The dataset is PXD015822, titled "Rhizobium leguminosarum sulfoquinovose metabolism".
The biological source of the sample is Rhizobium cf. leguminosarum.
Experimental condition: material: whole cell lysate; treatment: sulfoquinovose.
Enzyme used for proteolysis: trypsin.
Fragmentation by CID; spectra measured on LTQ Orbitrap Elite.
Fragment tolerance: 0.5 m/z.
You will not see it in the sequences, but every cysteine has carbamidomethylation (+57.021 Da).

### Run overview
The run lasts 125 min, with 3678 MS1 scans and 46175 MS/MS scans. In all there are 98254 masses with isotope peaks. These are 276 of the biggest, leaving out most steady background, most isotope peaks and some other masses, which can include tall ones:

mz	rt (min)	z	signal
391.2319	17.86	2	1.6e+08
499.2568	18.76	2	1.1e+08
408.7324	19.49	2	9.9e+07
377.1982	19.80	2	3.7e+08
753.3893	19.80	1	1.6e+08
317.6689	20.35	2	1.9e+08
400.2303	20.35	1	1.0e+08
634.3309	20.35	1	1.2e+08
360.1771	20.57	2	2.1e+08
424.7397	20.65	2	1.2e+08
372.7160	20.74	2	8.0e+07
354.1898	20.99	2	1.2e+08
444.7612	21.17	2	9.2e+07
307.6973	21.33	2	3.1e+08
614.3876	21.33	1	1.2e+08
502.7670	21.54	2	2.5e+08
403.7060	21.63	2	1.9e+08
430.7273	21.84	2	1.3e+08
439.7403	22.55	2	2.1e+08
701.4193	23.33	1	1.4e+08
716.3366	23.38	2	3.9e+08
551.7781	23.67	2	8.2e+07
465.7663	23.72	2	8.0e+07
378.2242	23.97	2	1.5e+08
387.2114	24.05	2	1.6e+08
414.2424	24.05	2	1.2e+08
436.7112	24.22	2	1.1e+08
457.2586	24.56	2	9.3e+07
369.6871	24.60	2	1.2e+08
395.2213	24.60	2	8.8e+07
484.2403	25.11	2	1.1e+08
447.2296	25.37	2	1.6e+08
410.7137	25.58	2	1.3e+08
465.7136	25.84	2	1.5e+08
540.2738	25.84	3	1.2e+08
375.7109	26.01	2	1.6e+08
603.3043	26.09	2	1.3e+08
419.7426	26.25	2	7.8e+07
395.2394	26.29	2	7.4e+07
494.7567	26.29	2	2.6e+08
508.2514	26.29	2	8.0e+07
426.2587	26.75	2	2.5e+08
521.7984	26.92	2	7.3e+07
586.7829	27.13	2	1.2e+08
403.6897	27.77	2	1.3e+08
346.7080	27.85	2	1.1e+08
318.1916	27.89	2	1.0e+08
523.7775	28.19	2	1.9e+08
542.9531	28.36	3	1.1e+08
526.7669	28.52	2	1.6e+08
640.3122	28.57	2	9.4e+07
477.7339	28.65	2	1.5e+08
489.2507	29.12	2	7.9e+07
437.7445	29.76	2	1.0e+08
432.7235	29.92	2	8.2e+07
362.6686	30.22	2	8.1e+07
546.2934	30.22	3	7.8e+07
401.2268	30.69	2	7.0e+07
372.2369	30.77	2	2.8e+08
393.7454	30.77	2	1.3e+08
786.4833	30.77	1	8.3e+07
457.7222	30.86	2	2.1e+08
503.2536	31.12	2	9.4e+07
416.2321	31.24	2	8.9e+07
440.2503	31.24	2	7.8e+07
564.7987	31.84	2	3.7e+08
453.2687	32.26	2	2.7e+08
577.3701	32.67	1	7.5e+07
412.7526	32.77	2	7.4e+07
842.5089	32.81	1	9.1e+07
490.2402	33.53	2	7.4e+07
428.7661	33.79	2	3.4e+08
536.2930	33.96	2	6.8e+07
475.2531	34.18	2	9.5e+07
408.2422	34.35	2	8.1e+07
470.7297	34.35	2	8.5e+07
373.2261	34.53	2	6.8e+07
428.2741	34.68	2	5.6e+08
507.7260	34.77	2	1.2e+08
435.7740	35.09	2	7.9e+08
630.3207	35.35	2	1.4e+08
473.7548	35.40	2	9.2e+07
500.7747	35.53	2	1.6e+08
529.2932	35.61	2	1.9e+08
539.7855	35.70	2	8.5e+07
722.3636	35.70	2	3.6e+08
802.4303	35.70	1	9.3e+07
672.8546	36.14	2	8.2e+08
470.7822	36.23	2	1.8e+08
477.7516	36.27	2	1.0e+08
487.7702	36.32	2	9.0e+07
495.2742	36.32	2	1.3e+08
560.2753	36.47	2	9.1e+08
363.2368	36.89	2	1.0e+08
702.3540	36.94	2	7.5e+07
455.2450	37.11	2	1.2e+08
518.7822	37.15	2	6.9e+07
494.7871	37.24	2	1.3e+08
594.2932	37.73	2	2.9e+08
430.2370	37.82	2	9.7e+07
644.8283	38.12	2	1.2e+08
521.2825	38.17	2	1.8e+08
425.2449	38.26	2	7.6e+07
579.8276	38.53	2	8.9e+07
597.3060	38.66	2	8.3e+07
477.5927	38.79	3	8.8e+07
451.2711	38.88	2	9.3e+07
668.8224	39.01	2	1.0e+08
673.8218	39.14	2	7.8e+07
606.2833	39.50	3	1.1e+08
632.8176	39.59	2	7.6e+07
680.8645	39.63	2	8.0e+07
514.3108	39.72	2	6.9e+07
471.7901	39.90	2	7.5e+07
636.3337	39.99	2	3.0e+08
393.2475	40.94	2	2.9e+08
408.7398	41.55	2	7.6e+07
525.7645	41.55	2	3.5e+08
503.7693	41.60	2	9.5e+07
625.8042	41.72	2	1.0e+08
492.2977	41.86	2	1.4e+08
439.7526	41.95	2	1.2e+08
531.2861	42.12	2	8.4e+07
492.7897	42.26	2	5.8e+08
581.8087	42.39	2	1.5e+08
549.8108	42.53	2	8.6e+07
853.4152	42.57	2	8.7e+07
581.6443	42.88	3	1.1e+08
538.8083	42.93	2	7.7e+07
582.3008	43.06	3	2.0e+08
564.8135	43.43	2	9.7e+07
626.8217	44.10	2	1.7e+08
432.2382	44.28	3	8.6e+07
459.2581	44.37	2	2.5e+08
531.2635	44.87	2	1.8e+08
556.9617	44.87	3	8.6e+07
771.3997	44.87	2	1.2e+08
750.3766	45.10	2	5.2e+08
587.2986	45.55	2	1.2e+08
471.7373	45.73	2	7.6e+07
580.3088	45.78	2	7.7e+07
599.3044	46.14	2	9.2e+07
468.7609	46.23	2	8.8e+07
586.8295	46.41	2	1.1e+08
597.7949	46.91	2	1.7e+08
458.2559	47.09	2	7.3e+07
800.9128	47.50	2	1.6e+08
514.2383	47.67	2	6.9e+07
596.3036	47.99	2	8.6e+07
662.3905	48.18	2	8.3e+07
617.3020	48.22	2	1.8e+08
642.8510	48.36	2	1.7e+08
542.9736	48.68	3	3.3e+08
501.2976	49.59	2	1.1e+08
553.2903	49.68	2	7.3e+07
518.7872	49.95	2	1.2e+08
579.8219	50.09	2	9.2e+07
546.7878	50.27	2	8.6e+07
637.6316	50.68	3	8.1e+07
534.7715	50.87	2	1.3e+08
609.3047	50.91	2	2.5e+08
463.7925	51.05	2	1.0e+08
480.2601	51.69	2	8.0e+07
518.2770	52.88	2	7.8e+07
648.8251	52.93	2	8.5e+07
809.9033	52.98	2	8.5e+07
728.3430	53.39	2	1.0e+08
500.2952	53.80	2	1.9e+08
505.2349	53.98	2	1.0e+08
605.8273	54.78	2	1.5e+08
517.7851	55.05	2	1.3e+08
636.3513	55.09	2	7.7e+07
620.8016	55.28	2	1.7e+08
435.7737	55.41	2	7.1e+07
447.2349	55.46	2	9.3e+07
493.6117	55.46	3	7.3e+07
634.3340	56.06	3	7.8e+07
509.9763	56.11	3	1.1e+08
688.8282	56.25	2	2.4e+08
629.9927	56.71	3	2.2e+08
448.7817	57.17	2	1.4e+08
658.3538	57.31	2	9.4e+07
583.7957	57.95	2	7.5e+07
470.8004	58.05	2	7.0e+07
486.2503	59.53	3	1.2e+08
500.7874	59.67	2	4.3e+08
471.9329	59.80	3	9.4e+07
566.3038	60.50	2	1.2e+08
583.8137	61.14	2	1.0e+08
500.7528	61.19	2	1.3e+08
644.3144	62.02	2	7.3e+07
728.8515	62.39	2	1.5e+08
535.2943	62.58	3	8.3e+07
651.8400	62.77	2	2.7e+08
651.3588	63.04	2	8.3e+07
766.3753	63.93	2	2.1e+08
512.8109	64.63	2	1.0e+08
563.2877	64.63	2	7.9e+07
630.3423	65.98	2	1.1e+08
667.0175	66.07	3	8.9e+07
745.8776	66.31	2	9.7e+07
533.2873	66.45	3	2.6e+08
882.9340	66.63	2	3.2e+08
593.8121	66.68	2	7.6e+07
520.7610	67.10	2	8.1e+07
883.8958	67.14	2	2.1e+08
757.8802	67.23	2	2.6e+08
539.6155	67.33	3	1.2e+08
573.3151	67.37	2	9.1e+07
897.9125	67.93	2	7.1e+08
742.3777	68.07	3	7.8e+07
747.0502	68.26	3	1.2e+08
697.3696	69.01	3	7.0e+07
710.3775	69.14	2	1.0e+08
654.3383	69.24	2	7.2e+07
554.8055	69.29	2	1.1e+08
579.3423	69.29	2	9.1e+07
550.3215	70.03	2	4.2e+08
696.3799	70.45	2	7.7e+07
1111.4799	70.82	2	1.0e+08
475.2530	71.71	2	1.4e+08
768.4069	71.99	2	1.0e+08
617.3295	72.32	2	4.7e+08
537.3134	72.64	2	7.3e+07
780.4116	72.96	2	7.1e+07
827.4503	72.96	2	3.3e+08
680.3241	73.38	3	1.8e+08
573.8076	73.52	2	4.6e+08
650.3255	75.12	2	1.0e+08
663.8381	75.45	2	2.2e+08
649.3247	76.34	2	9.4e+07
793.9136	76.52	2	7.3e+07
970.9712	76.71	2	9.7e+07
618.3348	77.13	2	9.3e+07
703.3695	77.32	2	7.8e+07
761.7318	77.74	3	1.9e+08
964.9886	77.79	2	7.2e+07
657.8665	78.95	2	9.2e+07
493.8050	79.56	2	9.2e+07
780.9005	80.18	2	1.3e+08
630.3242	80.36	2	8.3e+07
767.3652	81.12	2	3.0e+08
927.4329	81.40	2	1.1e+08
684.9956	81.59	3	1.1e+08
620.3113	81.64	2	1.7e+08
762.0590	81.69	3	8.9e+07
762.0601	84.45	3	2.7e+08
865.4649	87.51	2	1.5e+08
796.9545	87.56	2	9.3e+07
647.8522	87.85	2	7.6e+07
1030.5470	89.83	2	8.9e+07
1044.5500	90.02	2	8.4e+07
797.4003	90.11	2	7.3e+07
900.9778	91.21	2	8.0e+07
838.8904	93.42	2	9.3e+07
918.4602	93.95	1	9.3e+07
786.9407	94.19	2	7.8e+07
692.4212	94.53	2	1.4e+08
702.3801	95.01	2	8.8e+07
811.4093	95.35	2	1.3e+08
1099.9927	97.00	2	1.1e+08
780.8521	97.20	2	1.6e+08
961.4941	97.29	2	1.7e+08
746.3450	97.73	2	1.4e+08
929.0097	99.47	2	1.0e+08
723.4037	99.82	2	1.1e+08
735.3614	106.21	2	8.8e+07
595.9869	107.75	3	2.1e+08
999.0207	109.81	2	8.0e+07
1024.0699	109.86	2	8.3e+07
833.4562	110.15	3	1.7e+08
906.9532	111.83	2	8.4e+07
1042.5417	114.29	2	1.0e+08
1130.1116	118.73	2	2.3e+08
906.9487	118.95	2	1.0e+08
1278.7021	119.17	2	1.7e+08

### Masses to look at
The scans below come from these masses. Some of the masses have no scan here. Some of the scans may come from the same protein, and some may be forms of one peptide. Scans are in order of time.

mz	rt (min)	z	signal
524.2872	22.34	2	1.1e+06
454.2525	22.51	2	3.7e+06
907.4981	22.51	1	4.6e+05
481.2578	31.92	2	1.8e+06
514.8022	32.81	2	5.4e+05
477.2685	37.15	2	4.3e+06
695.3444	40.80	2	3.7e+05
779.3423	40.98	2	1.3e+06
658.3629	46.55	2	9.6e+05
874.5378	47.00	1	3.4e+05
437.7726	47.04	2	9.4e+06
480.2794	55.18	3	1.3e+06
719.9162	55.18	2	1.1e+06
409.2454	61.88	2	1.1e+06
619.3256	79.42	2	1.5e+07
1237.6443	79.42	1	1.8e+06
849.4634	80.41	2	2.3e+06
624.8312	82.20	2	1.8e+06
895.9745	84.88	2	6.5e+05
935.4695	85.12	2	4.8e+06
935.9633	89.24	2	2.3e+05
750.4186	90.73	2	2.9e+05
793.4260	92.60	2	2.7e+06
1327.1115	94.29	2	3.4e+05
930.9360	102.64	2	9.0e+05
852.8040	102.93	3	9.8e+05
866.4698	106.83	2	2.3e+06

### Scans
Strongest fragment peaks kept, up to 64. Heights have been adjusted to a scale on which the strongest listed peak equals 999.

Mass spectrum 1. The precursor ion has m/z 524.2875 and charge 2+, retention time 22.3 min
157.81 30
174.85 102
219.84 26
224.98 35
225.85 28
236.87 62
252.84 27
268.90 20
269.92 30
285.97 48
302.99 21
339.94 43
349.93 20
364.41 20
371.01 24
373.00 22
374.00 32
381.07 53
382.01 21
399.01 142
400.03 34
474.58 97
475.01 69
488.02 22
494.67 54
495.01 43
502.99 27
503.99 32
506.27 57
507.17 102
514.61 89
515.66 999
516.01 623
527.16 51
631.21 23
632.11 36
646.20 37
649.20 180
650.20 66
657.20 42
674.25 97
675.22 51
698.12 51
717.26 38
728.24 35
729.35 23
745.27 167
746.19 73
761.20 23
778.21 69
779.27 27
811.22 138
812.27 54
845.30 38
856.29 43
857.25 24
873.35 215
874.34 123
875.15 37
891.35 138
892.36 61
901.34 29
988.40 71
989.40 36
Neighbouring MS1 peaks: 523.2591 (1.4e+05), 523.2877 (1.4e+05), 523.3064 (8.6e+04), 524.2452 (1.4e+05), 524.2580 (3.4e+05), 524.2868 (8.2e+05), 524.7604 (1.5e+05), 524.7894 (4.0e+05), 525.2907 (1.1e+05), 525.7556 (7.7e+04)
Top candidate: RLEQFAQR (near certain)
Source protein: Glycosyltransferase (BMW22_17550, A0A1L3ZBZ7, Rhizobium leguminosarum)
Ion assignments:
m/z 516.01: precursor-17^2
m/z 873.35: b7
m/z 649.20: y5
m/z 745.27: b6
m/z 399.01: b3
m/z 891.35: y7
m/z 174.85: y1
m/z 674.25: b5
m/z 746.19: b6 iso1
m/z 778.21: y6
m/z 650.20: y5 iso1
m/z 892.36: y7 iso1
m/z 381.07: b3-18
m/z 527.16: b4
m/z 675.22: b5 iso1
m/z 856.29: b7-17
m/z 657.20: b5-17
m/z 845.30: a7
m/z 717.26: a6
m/z 646.20: a5
m/z 728.24: b6-17
m/z 400.03: b3 iso1
m/z 374.00: y3
m/z 779.27: y6 iso1
m/z 857.25: b7-17 iso1
m/z 631.21: y5-18
m/z 761.20: y6-17
m/z 302.99: y2

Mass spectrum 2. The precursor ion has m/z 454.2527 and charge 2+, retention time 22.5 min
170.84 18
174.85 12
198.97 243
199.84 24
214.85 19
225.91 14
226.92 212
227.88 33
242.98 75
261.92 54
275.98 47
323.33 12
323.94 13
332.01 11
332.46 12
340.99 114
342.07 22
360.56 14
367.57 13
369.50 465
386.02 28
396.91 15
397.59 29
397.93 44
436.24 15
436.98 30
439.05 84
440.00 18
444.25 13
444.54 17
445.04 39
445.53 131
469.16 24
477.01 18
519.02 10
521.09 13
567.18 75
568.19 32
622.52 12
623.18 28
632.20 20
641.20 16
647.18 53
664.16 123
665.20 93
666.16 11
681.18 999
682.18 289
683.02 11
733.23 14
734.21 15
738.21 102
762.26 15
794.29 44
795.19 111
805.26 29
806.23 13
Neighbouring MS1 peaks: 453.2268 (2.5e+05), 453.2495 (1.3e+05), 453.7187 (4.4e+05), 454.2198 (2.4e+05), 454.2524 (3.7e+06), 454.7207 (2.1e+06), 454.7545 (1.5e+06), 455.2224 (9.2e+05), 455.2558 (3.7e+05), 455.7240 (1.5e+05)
Top candidate: IINQYTR (near certain)
Source protein: Protein translocase subunit SecY (secY, A0A2Z4Y908, Rhizobium leguminosarum)
Ion assignments:
m/z 681.18: y5
m/z 682.18: y5 iso1
m/z 198.97: a2
m/z 226.92: b2
m/z 664.16: y5-17
m/z 340.99: b3 or y5^2
m/z 439.05: y3
m/z 567.18: y4
m/z 275.98: y2
m/z 794.29: y6
m/z 445.04: precursor-18^2
m/z 568.19: y4 iso1
m/z 397.59: y6^2
m/z 469.16: b4
m/z 632.20: b5
m/z 440.00: y3 iso1

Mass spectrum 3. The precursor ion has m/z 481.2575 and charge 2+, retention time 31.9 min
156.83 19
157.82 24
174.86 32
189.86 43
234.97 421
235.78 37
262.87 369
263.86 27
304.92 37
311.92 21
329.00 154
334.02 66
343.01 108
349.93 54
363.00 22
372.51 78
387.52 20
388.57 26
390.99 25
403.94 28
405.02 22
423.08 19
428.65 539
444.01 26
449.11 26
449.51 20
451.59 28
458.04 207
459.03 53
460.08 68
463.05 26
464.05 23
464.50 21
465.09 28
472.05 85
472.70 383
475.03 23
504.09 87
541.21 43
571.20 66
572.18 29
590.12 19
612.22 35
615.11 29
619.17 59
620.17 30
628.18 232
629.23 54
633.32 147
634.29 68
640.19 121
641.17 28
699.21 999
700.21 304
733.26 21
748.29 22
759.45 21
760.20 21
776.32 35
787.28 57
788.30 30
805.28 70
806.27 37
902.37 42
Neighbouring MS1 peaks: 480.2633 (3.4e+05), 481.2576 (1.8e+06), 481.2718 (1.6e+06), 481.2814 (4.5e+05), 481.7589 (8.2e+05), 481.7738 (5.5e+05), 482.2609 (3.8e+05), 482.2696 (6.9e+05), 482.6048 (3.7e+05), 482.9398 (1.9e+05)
Top candidate: YVAGLDPAR (near certain)
Source protein: Class I SAM-dependent methyltransferase (HLI17_13450, A0A7Y2W5I2, Rhizobium laguerreae)
Ion assignments:
m/z 699.21: y7
m/z 234.97: a2
m/z 262.87: b2
m/z 700.21: y7 iso1
m/z 628.18: y6
m/z 458.04: y4
m/z 343.01: y3
m/z 504.09: b5
m/z 472.05: precursor-18^2
m/z 334.02: b3
m/z 571.20: y5
m/z 619.17: b6
m/z 787.28: b8
m/z 629.23: y6 iso1
m/z 459.03: y4 iso1
m/z 788.30: b8 iso1
m/z 620.17: b6 iso1
m/z 572.18: y5 iso1
m/z 390.99: b4

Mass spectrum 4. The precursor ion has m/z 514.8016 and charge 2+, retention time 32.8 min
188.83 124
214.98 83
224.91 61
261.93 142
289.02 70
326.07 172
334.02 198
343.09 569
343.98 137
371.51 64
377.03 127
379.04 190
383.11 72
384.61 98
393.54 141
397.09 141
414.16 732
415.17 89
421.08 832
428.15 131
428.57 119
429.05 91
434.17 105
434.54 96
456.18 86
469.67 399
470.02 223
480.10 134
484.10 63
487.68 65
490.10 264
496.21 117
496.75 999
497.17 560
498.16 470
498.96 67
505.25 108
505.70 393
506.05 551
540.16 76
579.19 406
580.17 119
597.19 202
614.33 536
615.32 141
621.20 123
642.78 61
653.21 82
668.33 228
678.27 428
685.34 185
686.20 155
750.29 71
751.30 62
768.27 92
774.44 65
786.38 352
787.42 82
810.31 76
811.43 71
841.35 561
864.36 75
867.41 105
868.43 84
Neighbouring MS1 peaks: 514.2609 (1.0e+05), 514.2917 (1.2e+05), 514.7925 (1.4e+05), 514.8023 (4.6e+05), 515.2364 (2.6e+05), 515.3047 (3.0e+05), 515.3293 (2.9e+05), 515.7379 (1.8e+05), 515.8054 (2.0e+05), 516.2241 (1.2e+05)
Top candidate: EITATVAPVK (very likely)
Source protein: High-affinity zinc uptake system protein ZnuA (A4U53_23430, A0A179BQD5, Rhizobium leguminosarum)
Ion assignments:
m/z 414.16: y4
m/z 343.09: y3 or y7^2
m/z 506.05: precursor-18^2
m/z 614.33: y6
m/z 786.38: y8
m/z 668.33: y7-17 or b7-18
m/z 597.19: b6-18 or y6-17
m/z 685.34: y7
m/z 326.07: b3-18
m/z 397.09: b4-18
m/z 496.21: y5-17
m/z 415.17: b4
m/z 214.98: a2
m/z 787.42: y8 iso1
m/z 864.36: b9-18
m/z 224.91: b2-18

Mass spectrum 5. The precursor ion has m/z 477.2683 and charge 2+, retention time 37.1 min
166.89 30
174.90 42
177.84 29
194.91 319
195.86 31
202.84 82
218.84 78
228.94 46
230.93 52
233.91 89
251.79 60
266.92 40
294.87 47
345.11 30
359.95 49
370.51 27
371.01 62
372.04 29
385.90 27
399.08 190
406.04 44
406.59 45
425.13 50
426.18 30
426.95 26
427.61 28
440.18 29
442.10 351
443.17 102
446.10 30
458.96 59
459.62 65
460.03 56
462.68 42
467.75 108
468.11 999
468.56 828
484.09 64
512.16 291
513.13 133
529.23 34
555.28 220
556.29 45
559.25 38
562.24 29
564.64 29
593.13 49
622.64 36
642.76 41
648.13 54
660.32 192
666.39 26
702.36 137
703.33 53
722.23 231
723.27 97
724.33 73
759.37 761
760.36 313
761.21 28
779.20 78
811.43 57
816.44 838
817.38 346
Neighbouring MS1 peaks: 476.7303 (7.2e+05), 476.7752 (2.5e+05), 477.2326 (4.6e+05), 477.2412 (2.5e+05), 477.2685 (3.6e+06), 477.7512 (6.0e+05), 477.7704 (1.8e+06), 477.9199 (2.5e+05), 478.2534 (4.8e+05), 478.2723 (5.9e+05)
Top candidate: HGGFIPGIR (near certain)
Source protein: Protein translocase subunit SecY (secY, A0A2Z4Y908, Rhizobium leguminosarum)
Ion assignments:
m/z 468.11: precursor-18^2
m/z 816.44: y8
m/z 759.37: y7
m/z 442.10: y4
m/z 817.38: y8 iso1
m/z 194.91: b2
m/z 760.36: y7 iso1
m/z 512.16: b5
m/z 555.28: y5
m/z 399.08: b4
m/z 702.36: y6
m/z 513.13: b5 iso1
m/z 443.17: y4 iso1
m/z 233.91: b3-18
m/z 703.33: y6 iso1
m/z 425.13: y4-17
m/z 556.29: y5 iso1
m/z 345.11: y3
m/z 666.39: b7

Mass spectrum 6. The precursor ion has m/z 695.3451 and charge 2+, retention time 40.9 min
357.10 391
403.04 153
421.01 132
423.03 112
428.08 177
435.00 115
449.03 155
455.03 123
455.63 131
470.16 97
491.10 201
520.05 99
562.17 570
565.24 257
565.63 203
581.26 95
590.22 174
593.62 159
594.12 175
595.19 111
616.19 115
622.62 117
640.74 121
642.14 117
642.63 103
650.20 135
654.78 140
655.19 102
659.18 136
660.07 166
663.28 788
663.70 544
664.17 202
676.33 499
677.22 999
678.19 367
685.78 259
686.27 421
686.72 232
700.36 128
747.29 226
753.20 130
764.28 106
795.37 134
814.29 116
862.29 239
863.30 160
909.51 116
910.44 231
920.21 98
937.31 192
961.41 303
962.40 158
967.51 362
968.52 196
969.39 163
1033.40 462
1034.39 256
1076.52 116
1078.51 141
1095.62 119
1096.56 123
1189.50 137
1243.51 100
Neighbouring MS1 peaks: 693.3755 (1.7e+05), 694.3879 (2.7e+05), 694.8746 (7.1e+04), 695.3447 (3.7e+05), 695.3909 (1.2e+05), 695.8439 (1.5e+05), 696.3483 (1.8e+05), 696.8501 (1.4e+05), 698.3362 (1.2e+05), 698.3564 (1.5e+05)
Top candidate: M[+15.9949]FQGDTSHLPLK (near certain)
Source protein: Protein translocase subunit SecY (secY, A0A2Z4Y908, Rhizobium leguminosarum)
Ion assignments:
m/z 1033.40: b9
m/z 686.27: precursor-18^2
m/z 357.10: y3
m/z 967.51: y9
m/z 1034.39: b9 iso1
m/z 910.44: y8
m/z 968.52: y9 iso1
m/z 1078.51: y10-17
m/z 795.37: y7
m/z 1095.62: y10
m/z 423.03: b3
m/z 1243.51: b11
m/z 920.21: b8
m/z 470.16: y4

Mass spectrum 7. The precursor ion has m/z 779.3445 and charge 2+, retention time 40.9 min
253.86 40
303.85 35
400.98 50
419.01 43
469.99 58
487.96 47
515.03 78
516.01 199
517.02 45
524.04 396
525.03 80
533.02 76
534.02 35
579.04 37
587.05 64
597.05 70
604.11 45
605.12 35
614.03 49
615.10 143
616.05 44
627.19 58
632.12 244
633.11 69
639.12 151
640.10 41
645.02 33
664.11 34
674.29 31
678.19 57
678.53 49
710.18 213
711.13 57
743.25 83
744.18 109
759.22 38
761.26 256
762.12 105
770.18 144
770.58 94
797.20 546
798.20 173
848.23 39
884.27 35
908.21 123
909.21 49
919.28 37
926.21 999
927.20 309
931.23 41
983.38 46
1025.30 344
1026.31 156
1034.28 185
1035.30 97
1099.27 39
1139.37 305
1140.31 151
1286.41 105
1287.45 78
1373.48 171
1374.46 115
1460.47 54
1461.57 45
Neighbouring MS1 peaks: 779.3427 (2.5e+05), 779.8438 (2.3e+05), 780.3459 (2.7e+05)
Top candidate: PSSFNVESADGYER (near certain)
Source protein: Class I SAM-dependent methyltransferase (HLI17_13450, A0A7Y2W5I2, Rhizobium laguerreae)
Ion assignments:
m/z 926.21: y8
m/z 797.20: y7
m/z 524.04: y4
m/z 1025.30: y9
m/z 927.20: y8 iso1
m/z 1139.37: y10
m/z 761.26: b7
m/z 632.12: b6
m/z 710.18: y6
m/z 516.01: b5-17
m/z 1034.28: b10
m/z 798.20: y7 iso1
m/z 1373.48: y12
m/z 1026.31: y9 iso1
m/z 639.12: y5
m/z 1140.31: y10 iso1
m/z 770.18: precursor-18^2
m/z 615.10: b6-17
m/z 908.21: y8-18
m/z 1374.46: y12 iso1
m/z 744.18: b7-17
m/z 1286.41: y11
m/z 762.12: b7 iso1
m/z 1035.30: b10 iso1
m/z 743.25: b7-18
m/z 525.03: y4 iso1
m/z 1287.45: y11 iso1
m/z 515.03: b5-18
m/z 533.02: b5
m/z 633.11: b6 iso1
m/z 678.19: y12-18^2
m/z 711.13: y6 iso1
m/z 1460.47: y13
m/z 400.98: b4-18
m/z 614.03: b6-18
m/z 1461.57: y13 iso1
m/z 517.02: b5-17 iso1
m/z 604.11: a6
m/z 616.05: b6-17 iso1
m/z 419.01: b4
m/z 640.10: y5 iso1
m/z 253.86: b3-18
m/z 848.23: b8
m/z 919.28: b9
m/z 534.02: b5 iso1

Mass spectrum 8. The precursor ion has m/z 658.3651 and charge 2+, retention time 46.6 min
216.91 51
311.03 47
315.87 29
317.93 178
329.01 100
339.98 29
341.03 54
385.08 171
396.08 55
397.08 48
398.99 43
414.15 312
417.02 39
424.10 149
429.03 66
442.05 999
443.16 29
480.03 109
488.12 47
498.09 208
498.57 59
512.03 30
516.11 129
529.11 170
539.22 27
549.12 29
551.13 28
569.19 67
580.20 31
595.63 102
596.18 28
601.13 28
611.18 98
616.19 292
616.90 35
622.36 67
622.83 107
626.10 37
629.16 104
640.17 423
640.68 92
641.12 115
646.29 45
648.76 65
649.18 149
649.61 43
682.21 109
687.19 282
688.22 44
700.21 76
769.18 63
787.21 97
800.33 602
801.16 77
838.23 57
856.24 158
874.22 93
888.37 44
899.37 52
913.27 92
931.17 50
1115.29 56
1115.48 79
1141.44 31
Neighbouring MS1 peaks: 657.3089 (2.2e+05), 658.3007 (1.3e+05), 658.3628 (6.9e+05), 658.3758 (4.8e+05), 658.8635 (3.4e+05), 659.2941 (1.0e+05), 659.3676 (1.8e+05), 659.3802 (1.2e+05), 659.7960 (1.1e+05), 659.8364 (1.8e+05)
Top candidate: TVDTVIASSGPIR (near certain)
Source protein: SDR family oxidoreductase (GR204_19425, A0A6P0B8V0, Rhizobium leguminosarum)
Ion assignments:
m/z 442.05: y4
m/z 800.33: y8
m/z 616.19: y6
m/z 687.19: y7
m/z 498.09: b5-18
m/z 385.08: y3
m/z 529.11: y5
m/z 856.24: b9-18
m/z 424.10: y4-18
m/z 649.18: precursor-18^2
m/z 516.11: b5
m/z 682.21: b7-18
m/z 629.16: b6
m/z 611.18: b6-18
m/z 787.21: b8
m/z 874.22: b9
m/z 913.27: b10-18
m/z 1115.48: y11
m/z 801.16: y8 iso1
m/z 700.21: b7
m/z 769.18: b8-18
m/z 899.37: y9
m/z 931.17: b10
m/z 488.12: a5
m/z 688.22: y7 iso1
m/z 398.99: b4-18
m/z 417.02: b4
m/z 1141.44: b12
m/z 512.03: y5-17
m/z 443.16: y4 iso1
m/z 315.87: b3

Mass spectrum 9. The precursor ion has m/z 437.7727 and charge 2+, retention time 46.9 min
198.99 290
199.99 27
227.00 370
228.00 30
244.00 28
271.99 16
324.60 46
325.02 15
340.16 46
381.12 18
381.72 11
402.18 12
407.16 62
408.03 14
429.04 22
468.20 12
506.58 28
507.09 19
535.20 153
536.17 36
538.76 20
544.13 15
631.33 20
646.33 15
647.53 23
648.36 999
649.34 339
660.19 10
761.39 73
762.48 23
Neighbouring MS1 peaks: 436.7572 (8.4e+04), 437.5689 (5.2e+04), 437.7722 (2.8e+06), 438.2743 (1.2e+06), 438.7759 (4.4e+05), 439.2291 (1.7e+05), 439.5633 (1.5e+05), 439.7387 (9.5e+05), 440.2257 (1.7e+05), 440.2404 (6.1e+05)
Top candidate: LLIQYPK (near certain)
Source protein: Protein translocase subunit SecY (secY, A0A2Z4Y908, Rhizobium leguminosarum)
Ion assignments:
m/z 648.36: y5
m/z 227.00: b2
m/z 649.34: y5 iso1
m/z 198.99: a2
m/z 535.20: y4
m/z 761.39: y6
m/z 407.16: y3
m/z 340.16: b3
m/z 324.60: y5^2
m/z 536.17: y4 iso1
m/z 244.00: y2
m/z 762.48: y6 iso1
m/z 631.33: b5
m/z 408.03: y3 iso1

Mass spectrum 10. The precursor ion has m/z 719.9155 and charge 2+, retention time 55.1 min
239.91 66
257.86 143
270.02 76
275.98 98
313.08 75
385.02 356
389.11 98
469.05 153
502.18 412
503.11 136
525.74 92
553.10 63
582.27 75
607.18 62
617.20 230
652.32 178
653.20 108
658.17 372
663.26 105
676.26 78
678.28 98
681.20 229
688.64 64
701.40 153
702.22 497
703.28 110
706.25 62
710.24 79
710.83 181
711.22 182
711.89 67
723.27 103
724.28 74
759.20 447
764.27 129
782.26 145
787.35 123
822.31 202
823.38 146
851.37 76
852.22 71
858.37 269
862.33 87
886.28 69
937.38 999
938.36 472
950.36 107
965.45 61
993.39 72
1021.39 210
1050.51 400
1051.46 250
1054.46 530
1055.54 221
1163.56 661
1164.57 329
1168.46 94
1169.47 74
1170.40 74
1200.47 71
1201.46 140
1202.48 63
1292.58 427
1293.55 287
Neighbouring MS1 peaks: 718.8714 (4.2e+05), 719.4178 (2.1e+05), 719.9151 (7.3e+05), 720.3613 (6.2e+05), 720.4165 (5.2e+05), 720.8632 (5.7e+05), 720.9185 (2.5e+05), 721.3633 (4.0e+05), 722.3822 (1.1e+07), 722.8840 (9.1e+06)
Top candidate: IRDPAVAVDLIEK (near certain)
Source protein: Glycosyltransferase (BMW22_17550, A0A1L3ZBZ7, Rhizobium leguminosarum)
Ion assignments:
m/z 937.38: b9
m/z 1163.56: b11
m/z 1054.46: y10
m/z 938.36: b9 iso1
m/z 1292.58: b12
m/z 502.18: y4
m/z 1050.51: b10
m/z 385.02: b3
m/z 1164.57: b11 iso1
m/z 1293.55: b12 iso1
m/z 1051.46: b10 iso1
m/z 617.20: y5
m/z 1055.54: y10 iso1
m/z 822.31: b8
m/z 710.83: precursor-18^2
m/z 652.32: b6
m/z 503.11: y4 iso1
m/z 787.35: y7
m/z 663.26: y12^2
m/z 723.27: b7
m/z 275.98: y2
m/z 389.11: y3
m/z 525.74: b10^2
m/z 270.02: b2
m/z 582.27: b11^2
m/z 886.28: y8
m/z 553.10: b5
m/z 706.25: b7-17

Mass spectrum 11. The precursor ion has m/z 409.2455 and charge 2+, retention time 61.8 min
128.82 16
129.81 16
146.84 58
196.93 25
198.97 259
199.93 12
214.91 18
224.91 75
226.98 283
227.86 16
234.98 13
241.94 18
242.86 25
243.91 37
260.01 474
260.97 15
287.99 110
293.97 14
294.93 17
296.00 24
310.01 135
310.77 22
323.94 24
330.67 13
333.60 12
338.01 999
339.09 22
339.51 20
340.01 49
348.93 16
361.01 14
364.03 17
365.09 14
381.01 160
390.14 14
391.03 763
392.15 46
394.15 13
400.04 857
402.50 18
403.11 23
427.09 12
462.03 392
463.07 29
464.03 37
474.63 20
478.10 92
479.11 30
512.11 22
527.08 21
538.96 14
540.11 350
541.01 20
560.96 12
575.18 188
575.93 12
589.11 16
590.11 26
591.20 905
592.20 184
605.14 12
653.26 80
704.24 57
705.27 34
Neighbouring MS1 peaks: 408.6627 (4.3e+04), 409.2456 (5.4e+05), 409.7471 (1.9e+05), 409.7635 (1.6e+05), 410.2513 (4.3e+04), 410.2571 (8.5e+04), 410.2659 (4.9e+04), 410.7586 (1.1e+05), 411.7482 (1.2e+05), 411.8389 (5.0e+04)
Top candidate: ELLAMLK (very likely)
Source protein: Ribosomal RNA large subunit methyltransferase E (rlmE, A0A154IEA8, Rhizobium leguminosarum)
Ion assignments:
m/z 338.01: b3-18
m/z 400.04: precursor-18^2
m/z 391.03: y3
m/z 260.01: y2
m/z 462.03: y4
m/z 540.11: b5-18
m/z 575.18: y5
m/z 287.99: y5^2
m/z 653.26: b6-18
m/z 224.91: b2-18
m/z 146.84: y1
m/z 392.15: y3 iso1
m/z 463.07: y4 iso1
m/z 242.86: b2
m/z 541.01: b5-18 iso1

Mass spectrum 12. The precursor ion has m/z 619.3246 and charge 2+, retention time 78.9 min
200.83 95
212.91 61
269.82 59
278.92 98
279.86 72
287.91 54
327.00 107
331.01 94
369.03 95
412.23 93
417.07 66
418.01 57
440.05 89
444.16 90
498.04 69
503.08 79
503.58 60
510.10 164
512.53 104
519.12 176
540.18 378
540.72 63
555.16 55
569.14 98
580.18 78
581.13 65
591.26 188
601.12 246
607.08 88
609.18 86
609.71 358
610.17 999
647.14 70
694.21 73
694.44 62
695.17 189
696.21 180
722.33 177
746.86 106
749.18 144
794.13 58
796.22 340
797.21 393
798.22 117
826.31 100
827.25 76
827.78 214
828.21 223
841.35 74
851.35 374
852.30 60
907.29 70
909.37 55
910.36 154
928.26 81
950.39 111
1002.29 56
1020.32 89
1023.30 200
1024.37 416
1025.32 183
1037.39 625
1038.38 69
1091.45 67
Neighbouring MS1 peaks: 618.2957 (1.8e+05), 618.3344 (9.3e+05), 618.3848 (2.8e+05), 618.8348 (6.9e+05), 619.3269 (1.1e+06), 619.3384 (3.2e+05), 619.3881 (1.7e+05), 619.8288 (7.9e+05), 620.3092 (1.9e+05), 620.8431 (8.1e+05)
Top candidate: AESVEMFLLAK (near certain)
Source protein: Ribosomal RNA large subunit methyltransferase E (rlmE, A0A154IEA8, Rhizobium leguminosarum)
Ion assignments:
m/z 610.17: precursor-18^2
m/z 1037.39: y9
m/z 851.35: y7
m/z 591.26: y5
m/z 722.33: y6
m/z 519.12: y9^2
m/z 950.39: y8
m/z 369.03: b4-18
m/z 331.01: y3
m/z 444.16: y4
m/z 1020.32: b9
m/z 907.29: b8
m/z 647.14: b6
m/z 1038.38: y9 iso1
m/z 498.04: b5-18
m/z 1091.45: b10
m/z 852.30: y7 iso1
m/z 794.13: b7
m/z 1002.29: b9-18
m/z 287.91: b3

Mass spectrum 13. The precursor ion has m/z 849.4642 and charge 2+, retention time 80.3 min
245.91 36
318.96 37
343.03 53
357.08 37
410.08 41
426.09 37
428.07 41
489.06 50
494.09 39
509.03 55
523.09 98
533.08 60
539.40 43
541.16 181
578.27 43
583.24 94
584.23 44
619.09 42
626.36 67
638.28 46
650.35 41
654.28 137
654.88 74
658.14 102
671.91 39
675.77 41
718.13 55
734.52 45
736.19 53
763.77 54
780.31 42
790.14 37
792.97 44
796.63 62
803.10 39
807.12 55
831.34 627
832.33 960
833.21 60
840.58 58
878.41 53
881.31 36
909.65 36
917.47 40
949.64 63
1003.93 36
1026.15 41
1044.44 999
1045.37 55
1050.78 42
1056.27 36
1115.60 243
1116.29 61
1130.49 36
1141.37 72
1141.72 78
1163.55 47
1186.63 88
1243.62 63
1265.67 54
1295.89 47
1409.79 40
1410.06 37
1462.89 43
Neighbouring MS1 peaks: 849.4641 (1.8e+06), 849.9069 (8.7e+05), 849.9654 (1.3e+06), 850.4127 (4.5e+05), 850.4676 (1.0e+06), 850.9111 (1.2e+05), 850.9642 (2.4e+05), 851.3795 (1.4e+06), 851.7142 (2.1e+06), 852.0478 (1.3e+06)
Top candidate: IIDLGAAPGSWSQIAAK (near certain)
Source protein: Ribosomal RNA large subunit methyltransferase E (rlmE, A0A154IEA8, Rhizobium leguminosarum)
Ion assignments:
m/z 1044.44: y10
m/z 1115.60: y11
m/z 654.28: b7
m/z 523.09: y10^2
m/z 583.24: b6
m/z 1186.63: y12
m/z 626.36: a7
m/z 1243.62: y13
m/z 840.58: precursor-18^2
m/z 1045.37: y10 iso1
m/z 792.97: y16^2
m/z 584.23: b6 iso1
m/z 1462.89: b15-18
m/z 1409.79: b14

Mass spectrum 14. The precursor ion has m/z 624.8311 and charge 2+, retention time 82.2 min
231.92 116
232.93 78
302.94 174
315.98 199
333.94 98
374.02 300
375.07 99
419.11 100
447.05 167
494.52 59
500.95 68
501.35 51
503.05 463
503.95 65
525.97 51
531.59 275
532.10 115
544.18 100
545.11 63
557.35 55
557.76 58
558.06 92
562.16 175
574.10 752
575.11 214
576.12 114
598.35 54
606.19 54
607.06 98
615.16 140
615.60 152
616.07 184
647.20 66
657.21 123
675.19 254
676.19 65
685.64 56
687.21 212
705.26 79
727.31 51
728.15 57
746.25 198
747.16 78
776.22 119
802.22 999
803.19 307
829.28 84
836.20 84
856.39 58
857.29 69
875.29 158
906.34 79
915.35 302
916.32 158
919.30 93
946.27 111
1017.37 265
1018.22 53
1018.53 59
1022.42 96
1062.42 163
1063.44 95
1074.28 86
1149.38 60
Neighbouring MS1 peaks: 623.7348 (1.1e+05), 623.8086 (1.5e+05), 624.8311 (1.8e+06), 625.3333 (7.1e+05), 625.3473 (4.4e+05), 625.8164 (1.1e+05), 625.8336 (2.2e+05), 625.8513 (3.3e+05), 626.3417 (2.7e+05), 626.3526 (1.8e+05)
Top candidate: VSFIDIAEAAGR (near certain)
Source protein: SDR family oxidoreductase (GR204_19425, A0A6P0B8V0, Rhizobium leguminosarum)
Ion assignments:
m/z 802.22: y8
m/z 574.10: y6
m/z 503.05: y5
m/z 803.19: y8 iso1
m/z 915.35: y9
m/z 374.02: y4
m/z 531.59: y10^2
m/z 1017.37: b10
m/z 675.19: b6
m/z 575.11: y6 iso1
m/z 687.21: y7
m/z 315.98: b3-18
m/z 746.25: b7
m/z 562.16: b5
m/z 302.94: y3
m/z 447.05: b4
m/z 1062.42: y10
m/z 916.32: y9 iso1
m/z 875.29: b8
m/z 615.60: precursor-18^2
m/z 657.21: b6-18
m/z 231.92: y2
m/z 946.27: b9
m/z 419.11: a4
m/z 544.18: b5-18
m/z 375.07: y4 iso1
m/z 333.94: b3
m/z 1063.44: y10 iso1
m/z 1074.28: b11
m/z 747.16: b7 iso1
m/z 857.29: b8-18
m/z 647.20: a6
m/z 503.95: y5 iso1
m/z 676.19: b6 iso1
m/z 1149.38: y11
m/z 728.15: b7-18
m/z 1018.22: b10 iso1

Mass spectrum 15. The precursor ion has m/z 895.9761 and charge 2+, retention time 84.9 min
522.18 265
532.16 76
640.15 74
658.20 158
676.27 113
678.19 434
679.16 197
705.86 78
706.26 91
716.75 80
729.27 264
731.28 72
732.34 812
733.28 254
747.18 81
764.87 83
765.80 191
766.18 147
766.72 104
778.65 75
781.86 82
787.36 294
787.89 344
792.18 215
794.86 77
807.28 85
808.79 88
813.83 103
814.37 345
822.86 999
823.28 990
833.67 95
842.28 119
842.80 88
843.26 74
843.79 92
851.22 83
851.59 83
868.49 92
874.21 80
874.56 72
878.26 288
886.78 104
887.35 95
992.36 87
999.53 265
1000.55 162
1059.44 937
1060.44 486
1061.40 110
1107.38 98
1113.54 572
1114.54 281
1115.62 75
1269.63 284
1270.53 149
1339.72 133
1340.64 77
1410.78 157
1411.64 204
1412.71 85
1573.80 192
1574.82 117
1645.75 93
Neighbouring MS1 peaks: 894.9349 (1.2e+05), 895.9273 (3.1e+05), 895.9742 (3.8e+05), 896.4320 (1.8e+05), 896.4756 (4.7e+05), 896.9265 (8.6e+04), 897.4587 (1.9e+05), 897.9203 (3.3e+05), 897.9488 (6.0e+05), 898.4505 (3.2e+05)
Top candidate: LGTHIPLPGLNPEAYAQ (near certain)
Source protein: Protein translocase subunit SecY (secY, A0A2Z4Y908, Rhizobium leguminosarum)
Ion assignments:
m/z 822.86: b16^2
m/z 1059.44: y10
m/z 732.34: b7
m/z 1113.54: b11
m/z 1060.44: y10 iso1
m/z 678.19: y6
m/z 787.89: b15^2
m/z 1269.63: y12
m/z 1114.54: b11 iso1
m/z 999.53: b10
m/z 522.18: b5
m/z 733.28: b7 iso1
m/z 792.18: y7
m/z 679.16: y6 iso1
m/z 1573.80: b15
m/z 1000.55: b10 iso1
m/z 1410.78: b14
m/z 1270.53: y12 iso1
m/z 1339.72: b13
m/z 1574.82: b15 iso1
m/z 886.78: precursor-18^2
m/z 868.49: b9-18
m/z 705.86: b14^2
m/z 1340.64: b13 iso1

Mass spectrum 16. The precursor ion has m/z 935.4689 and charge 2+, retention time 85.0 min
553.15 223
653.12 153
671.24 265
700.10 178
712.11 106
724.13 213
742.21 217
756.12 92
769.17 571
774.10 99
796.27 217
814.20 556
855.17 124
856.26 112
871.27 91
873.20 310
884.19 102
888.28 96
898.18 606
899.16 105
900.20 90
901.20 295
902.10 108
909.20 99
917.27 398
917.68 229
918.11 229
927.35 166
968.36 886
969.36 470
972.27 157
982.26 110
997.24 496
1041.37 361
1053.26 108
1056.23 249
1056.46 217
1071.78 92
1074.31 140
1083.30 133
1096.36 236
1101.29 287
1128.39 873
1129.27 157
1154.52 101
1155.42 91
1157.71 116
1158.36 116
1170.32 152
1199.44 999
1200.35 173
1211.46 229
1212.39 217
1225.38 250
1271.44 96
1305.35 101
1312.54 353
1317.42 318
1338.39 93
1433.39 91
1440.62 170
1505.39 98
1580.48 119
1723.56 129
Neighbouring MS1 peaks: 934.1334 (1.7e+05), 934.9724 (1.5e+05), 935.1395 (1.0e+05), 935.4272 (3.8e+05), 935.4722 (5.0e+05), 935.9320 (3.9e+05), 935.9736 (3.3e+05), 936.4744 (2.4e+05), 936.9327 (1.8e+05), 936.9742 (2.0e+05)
Top candidate: ASAAEQLASNLNFSTFAK (near certain)
Source protein: Protein translocase subunit SecY (secY, A0A2Z4Y908, Rhizobium leguminosarum)
Ion assignments:
m/z 1199.44: y11
m/z 1128.39: y10
m/z 814.20: y7
m/z 1041.37: y9
m/z 1312.54: y12
m/z 1317.42: b13
m/z 671.24: b7
m/z 553.15: y5
m/z 1056.46: b11
m/z 742.21: b8
m/z 796.27: y7-18
m/z 724.13: b8-18
m/z 700.10: y6
m/z 1200.35: y11 iso1
m/z 1440.62: y13
m/z 927.35: y8
m/z 1129.27: y10 iso1
m/z 653.12: b7-18
m/z 1170.32: b12
m/z 1723.56: b17

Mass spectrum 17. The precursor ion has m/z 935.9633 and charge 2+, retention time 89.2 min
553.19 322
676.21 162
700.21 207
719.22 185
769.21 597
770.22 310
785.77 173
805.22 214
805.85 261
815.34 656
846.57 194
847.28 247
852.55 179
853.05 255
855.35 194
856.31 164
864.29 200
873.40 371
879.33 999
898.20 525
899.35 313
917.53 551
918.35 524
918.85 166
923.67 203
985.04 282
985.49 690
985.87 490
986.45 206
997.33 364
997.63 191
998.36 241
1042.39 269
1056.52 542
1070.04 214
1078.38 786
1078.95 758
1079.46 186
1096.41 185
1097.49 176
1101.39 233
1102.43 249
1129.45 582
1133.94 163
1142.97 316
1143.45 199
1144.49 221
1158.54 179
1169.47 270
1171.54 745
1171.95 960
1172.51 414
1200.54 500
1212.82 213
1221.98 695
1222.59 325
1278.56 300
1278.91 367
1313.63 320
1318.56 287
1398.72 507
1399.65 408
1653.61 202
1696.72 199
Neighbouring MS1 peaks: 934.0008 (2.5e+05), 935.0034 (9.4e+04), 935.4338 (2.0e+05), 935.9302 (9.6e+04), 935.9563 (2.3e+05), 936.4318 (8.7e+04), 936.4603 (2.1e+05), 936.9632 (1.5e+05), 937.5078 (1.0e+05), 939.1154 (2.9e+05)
Against scan 16, the neutral mass is about 0.99 Da heavier. Recurring here: scan 16's b11, y5 and y6.
Top candidate: ASAAEQLASNLN[+0.9840]FSTFAK (near certain)
Source protein: Protein translocase subunit SecY (secY, A0A2Z4Y908, Rhizobium leguminosarum)
Ion assignments:
m/z 1171.54: b12
m/z 815.34: y7
m/z 1129.45: y10
m/z 1056.52: b11
m/z 1200.54: y11
m/z 553.19: y5
m/z 1313.63: y12
m/z 1318.56: b13
m/z 1042.39: y9
m/z 700.21: y6
m/z 1653.61: b16
m/z 785.77: y14^2

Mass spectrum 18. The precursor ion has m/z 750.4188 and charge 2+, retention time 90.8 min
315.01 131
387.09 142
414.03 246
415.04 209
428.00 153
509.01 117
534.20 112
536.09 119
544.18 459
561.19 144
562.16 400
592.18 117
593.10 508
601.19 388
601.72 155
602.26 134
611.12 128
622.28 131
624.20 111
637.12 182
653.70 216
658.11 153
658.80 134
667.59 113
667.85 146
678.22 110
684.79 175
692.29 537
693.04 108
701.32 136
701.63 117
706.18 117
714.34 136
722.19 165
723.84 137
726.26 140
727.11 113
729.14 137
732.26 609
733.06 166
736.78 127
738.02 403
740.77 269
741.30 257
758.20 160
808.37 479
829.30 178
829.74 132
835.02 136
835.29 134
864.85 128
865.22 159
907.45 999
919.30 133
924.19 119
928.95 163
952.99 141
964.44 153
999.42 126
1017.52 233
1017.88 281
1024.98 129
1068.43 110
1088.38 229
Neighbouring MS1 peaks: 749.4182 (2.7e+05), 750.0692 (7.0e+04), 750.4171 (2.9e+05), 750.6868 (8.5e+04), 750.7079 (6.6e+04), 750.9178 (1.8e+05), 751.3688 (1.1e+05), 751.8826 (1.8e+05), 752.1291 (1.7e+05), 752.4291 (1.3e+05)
Top candidate: VALKPDAIVGPCLF (near certain)
Source protein: SDR family oxidoreductase (GR204_19425, A0A6P0B8V0, Rhizobium leguminosarum)
Ion assignments:
m/z 907.45: b9
m/z 692.29: y6
m/z 593.10: y5
m/z 808.37: b8
m/z 741.30: precursor-18^2
m/z 1088.38: y10
m/z 964.44: b10
m/z 536.09: y4
m/z 624.20: b6

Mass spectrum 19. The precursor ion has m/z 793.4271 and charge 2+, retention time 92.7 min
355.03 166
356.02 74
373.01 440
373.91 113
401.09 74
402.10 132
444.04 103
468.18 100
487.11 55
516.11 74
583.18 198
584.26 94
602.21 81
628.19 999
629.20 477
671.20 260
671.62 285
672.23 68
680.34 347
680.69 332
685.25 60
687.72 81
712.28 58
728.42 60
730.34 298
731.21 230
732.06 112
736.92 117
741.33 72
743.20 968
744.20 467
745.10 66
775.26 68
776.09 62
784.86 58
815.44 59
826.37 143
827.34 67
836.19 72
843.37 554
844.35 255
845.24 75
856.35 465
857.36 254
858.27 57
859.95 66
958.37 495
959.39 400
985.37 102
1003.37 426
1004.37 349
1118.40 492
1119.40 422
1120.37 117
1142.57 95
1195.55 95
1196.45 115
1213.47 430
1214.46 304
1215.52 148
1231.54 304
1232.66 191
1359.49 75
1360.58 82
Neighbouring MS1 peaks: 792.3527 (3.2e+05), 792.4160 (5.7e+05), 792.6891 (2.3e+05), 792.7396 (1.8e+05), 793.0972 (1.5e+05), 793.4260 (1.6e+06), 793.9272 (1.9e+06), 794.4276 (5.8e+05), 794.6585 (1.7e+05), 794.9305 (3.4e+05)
Top candidate: ILQLDFLDPSAPEK (near certain)
Source protein: Ribosomal RNA large subunit methyltransferase E (rlmE, A0A154IEA8, Rhizobium leguminosarum)
Ion assignments:
m/z 628.19: y6
m/z 743.20: y7
m/z 843.37: b7
m/z 958.37: b8
m/z 1118.40: y10
m/z 629.20: y6 iso1
m/z 744.20: y7 iso1
m/z 856.35: y8
m/z 373.01: y3
m/z 1213.47: b11
m/z 1003.37: y9
m/z 1119.40: y10 iso1
m/z 680.34: y12^2
m/z 1231.54: y11
m/z 1214.46: b11 iso1
m/z 730.34: b6
m/z 671.20: y12-18^2
m/z 844.35: b7 iso1
m/z 857.36: y8 iso1
m/z 583.18: b5
m/z 1232.66: y11 iso1
m/z 355.03: b3 or y3-18
m/z 826.37: b7-17
m/z 736.92: y13^2
m/z 1196.45: b11-17
m/z 373.91: y3 iso1
m/z 444.04: y4
m/z 985.37: y9-18
m/z 468.18: b4
m/z 1195.55: b11-18
m/z 1142.57: b10
m/z 584.26: b5 iso1
m/z 1359.49: y12
m/z 827.34: b7-17 iso1
m/z 815.44: a7
m/z 712.28: b6-18

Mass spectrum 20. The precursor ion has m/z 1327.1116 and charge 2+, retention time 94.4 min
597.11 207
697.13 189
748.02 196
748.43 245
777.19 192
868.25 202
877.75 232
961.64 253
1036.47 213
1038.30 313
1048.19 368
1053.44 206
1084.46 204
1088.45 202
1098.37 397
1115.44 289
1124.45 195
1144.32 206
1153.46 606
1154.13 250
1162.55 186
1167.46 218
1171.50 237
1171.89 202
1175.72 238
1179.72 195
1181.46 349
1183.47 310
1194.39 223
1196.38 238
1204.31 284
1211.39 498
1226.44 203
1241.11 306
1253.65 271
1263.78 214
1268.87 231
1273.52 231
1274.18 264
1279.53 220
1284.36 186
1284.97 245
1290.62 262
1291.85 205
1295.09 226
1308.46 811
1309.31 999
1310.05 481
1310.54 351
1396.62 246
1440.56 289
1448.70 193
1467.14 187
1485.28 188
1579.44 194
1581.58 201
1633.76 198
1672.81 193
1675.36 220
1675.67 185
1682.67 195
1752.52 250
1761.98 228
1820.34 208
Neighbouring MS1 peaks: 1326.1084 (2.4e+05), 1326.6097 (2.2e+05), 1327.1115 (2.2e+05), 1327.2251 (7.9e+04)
Top candidate: unidentified

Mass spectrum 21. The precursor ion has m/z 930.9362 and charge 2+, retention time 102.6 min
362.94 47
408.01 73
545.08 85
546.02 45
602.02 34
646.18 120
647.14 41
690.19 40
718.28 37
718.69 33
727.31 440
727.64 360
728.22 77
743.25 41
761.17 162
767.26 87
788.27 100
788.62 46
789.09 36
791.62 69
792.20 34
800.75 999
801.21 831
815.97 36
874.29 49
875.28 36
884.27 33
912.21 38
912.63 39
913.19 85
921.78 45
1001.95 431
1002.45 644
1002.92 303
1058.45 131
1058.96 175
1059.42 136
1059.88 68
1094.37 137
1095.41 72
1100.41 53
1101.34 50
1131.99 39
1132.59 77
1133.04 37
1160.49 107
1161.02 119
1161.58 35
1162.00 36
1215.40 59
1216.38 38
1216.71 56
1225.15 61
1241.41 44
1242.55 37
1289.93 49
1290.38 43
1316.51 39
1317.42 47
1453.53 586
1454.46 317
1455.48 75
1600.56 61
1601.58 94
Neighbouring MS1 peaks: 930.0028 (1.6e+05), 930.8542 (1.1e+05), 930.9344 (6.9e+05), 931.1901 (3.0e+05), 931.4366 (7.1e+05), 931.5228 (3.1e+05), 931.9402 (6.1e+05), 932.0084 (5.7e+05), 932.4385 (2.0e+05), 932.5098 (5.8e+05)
Top candidate: no confident match

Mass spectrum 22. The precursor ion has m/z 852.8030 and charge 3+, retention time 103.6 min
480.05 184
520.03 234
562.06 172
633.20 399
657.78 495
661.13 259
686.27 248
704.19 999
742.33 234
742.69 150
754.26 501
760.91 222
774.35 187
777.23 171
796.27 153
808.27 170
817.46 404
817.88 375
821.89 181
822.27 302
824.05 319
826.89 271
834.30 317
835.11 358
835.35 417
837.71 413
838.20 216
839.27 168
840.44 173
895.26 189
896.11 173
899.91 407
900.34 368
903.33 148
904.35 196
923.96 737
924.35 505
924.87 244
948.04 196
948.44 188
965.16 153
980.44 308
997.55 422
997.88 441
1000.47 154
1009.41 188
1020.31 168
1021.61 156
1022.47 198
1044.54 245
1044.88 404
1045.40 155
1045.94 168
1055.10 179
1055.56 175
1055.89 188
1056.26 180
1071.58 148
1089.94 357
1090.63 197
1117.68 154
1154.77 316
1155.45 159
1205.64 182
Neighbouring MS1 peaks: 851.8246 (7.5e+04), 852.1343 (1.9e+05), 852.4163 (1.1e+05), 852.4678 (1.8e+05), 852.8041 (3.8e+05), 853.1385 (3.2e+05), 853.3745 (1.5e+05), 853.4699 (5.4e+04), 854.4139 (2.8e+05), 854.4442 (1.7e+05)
Top candidate: no reliable match

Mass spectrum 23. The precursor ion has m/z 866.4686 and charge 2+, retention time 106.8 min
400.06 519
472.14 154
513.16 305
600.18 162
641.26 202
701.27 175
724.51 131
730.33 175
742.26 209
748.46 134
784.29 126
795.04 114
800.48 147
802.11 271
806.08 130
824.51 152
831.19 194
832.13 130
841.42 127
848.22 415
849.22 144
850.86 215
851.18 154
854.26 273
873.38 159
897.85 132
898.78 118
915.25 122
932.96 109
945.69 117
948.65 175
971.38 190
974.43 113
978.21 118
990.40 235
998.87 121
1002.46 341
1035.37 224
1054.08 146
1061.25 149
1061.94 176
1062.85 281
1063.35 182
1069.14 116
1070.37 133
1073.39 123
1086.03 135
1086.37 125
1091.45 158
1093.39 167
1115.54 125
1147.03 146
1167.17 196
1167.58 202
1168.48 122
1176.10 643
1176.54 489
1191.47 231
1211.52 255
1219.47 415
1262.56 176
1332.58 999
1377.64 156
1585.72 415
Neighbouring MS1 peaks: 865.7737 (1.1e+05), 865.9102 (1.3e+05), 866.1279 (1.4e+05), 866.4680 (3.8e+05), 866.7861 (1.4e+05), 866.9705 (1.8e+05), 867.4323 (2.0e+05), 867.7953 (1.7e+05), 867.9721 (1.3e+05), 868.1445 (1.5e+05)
Top candidate: VAAIDFLEMTQLPGVK (near certain)
Source protein: Ribosomal RNA large subunit methyltransferase E (rlmE, A0A154IEA8, Rhizobium leguminosarum)
Ion assignments:
m/z 1332.58: b12
m/z 400.06: y4
m/z 1585.72: b15
m/z 1219.47: b11
m/z 1002.46: y9
m/z 513.16: y5
m/z 990.40: b9
m/z 1191.47: a11
m/z 742.26: y7
m/z 641.26: y6
m/z 1262.56: y11
m/z 730.33: b7
m/z 873.38: y8
m/z 1091.45: b10
m/z 1377.64: y12
m/z 841.42: b8-18
m/z 1115.54: y10
m/z 1073.39: b10-18

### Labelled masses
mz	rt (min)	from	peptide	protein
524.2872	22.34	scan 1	RLEQFAQR	Glycosyltransferase (A0A1L3ZBZ7)
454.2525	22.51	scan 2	IINQYTR	secY
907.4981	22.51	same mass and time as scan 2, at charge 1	IINQYTR	secY
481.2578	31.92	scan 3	YVAGLDPAR	Class I SAM-dependent methyltransferase (A0A7Y2W5I2)
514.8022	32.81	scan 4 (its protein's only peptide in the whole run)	EITATVAPVK	High-affinity zinc uptake system protein ZnuA (A0A179BQD5) (rests on one peptide)
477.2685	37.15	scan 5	HGGFIPGIR	secY
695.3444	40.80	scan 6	M[+15.9949]FQGDTSHLPLK	secY
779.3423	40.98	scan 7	PSSFNVESADGYER	Class I SAM-dependent methyltransferase (A0A7Y2W5I2)
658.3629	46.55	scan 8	TVDTVIASSGPIR	SDR family oxidoreductase (A0A6P0B8V0)
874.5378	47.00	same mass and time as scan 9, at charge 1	LLIQYPK	secY
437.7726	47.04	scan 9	LLIQYPK	secY
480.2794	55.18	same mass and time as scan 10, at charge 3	IRDPAVAVDLIEK	Glycosyltransferase (A0A1L3ZBZ7)
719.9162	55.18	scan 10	IRDPAVAVDLIEK	Glycosyltransferase (A0A1L3ZBZ7)
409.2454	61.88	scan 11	ELLAMLK	rlmE
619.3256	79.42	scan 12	AESVEMFLLAK	rlmE
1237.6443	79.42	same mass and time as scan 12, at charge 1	AESVEMFLLAK	rlmE
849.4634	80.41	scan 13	IIDLGAAPGSWSQIAAK	rlmE
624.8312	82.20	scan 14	VSFIDIAEAAGR	SDR family oxidoreductase (A0A6P0B8V0)
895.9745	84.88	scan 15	LGTHIPLPGLNPEAYAQ	secY
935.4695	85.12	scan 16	ASAAEQLASNLNFSTFAK	secY
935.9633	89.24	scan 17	ASAAEQLASNLN[+0.9840]FSTFAK	secY
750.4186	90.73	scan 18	VALKPDAIVGPCLF	SDR family oxidoreductase (A0A6P0B8V0)
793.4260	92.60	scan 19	ILQLDFLDPSAPEK	rlmE
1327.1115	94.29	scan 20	not assigned	-
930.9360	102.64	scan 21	not assigned	-
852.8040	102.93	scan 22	not assigned	-
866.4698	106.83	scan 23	VAAIDFLEMTQLPGVK	rlmE

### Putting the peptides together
- Scans 1 and 10: 2 peptides of Glycosyltransferase (BMW22_17550, A0A1L3ZBZ7, Rhizobium leguminosarum). These scans cover residues 352-364 and 386-393 of its 398 residues.
- Scans 2, 5, 6, 9, 15, 16 and 17: 6 peptides of Protein translocase subunit SecY (secY, A0A2Z4Y908, Rhizobium leguminosarum). These scans cover residues 2-19, 39-55, 119-125, 245-251, 258-269 and 350-358 of its 446 residues.
- Scans 3 and 7: 2 peptides of Class I SAM-dependent methyltransferase (HLI17_13450, A0A7Y2W5I2, Rhizobium laguerreae). These scans cover residues 2-15 and 223-231 of its 267 residues.
- Scans 8, 14 and 18: 3 peptides of SDR family oxidoreductase (GR204_19425, A0A6P0B8V0, Rhizobium leguminosarum). These scans cover residues 38-49, 79-91 and 220-233 of its 254 residues.
- Scans 11, 12, 13, 19 and 23: 5 peptides of Ribosomal RNA large subunit methyltransferase E (rlmE, A0A154IEA8, Rhizobium leguminosarum). These scans cover residues 73-89, 100-129, 193-199 and 215-225 of its 239 residues.